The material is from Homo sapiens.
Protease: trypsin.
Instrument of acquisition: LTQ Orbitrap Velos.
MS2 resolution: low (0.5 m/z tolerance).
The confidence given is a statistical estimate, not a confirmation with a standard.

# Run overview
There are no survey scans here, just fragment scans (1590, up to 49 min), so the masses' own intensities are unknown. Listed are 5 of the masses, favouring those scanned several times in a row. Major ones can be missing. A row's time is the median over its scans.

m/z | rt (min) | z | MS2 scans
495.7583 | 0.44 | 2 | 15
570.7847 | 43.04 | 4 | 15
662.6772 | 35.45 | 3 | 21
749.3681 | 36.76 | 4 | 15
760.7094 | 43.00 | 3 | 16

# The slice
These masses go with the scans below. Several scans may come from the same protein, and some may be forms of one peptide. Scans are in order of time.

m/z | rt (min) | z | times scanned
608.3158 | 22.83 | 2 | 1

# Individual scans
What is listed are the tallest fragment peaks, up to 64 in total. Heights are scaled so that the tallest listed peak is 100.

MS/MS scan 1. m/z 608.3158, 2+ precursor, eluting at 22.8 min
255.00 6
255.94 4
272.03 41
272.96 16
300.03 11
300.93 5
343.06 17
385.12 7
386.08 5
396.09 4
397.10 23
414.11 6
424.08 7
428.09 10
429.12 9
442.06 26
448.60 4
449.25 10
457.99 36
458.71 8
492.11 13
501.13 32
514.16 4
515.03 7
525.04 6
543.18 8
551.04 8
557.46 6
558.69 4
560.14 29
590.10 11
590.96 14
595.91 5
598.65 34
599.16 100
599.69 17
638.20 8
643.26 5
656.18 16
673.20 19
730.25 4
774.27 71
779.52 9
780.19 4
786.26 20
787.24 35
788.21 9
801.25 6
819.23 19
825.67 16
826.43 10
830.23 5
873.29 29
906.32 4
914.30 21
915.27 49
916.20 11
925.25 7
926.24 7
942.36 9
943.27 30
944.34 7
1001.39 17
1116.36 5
Peptide: VDQVTLYSYK
Reliability: very high
Protein: Inter-alpha-trypsin inhibitor heavy chain H2 (ITIH2, P19823)
Annotated peaks: 343.06 = b3; 397.10 = y3; 414.11 = a4; 424.08 = b4-H2O; 442.06 = b4; 501.13 = y8^2; 525.04 = b5-H2O; 543.18 = b5; 560.14 = y4; 599.16 = prec-H2O^2; 638.20 = b6-H2O; 656.18 = b6; 673.20 = y5; 774.27 = y6; 801.25 = b7-H2O; 819.23 = b7; 873.29 = y7; 906.32 = b8; 1001.39 = y8; 1116.36 = y9

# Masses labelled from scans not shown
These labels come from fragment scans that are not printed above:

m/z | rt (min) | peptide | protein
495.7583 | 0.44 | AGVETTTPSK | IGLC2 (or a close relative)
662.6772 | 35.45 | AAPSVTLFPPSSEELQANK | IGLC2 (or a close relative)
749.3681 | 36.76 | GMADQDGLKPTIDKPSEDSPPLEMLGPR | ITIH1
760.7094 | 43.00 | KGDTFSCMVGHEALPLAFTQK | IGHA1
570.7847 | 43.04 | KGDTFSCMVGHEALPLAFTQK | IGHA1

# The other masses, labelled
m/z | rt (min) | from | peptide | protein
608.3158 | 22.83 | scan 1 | VDQVTLYSYK | ITIH2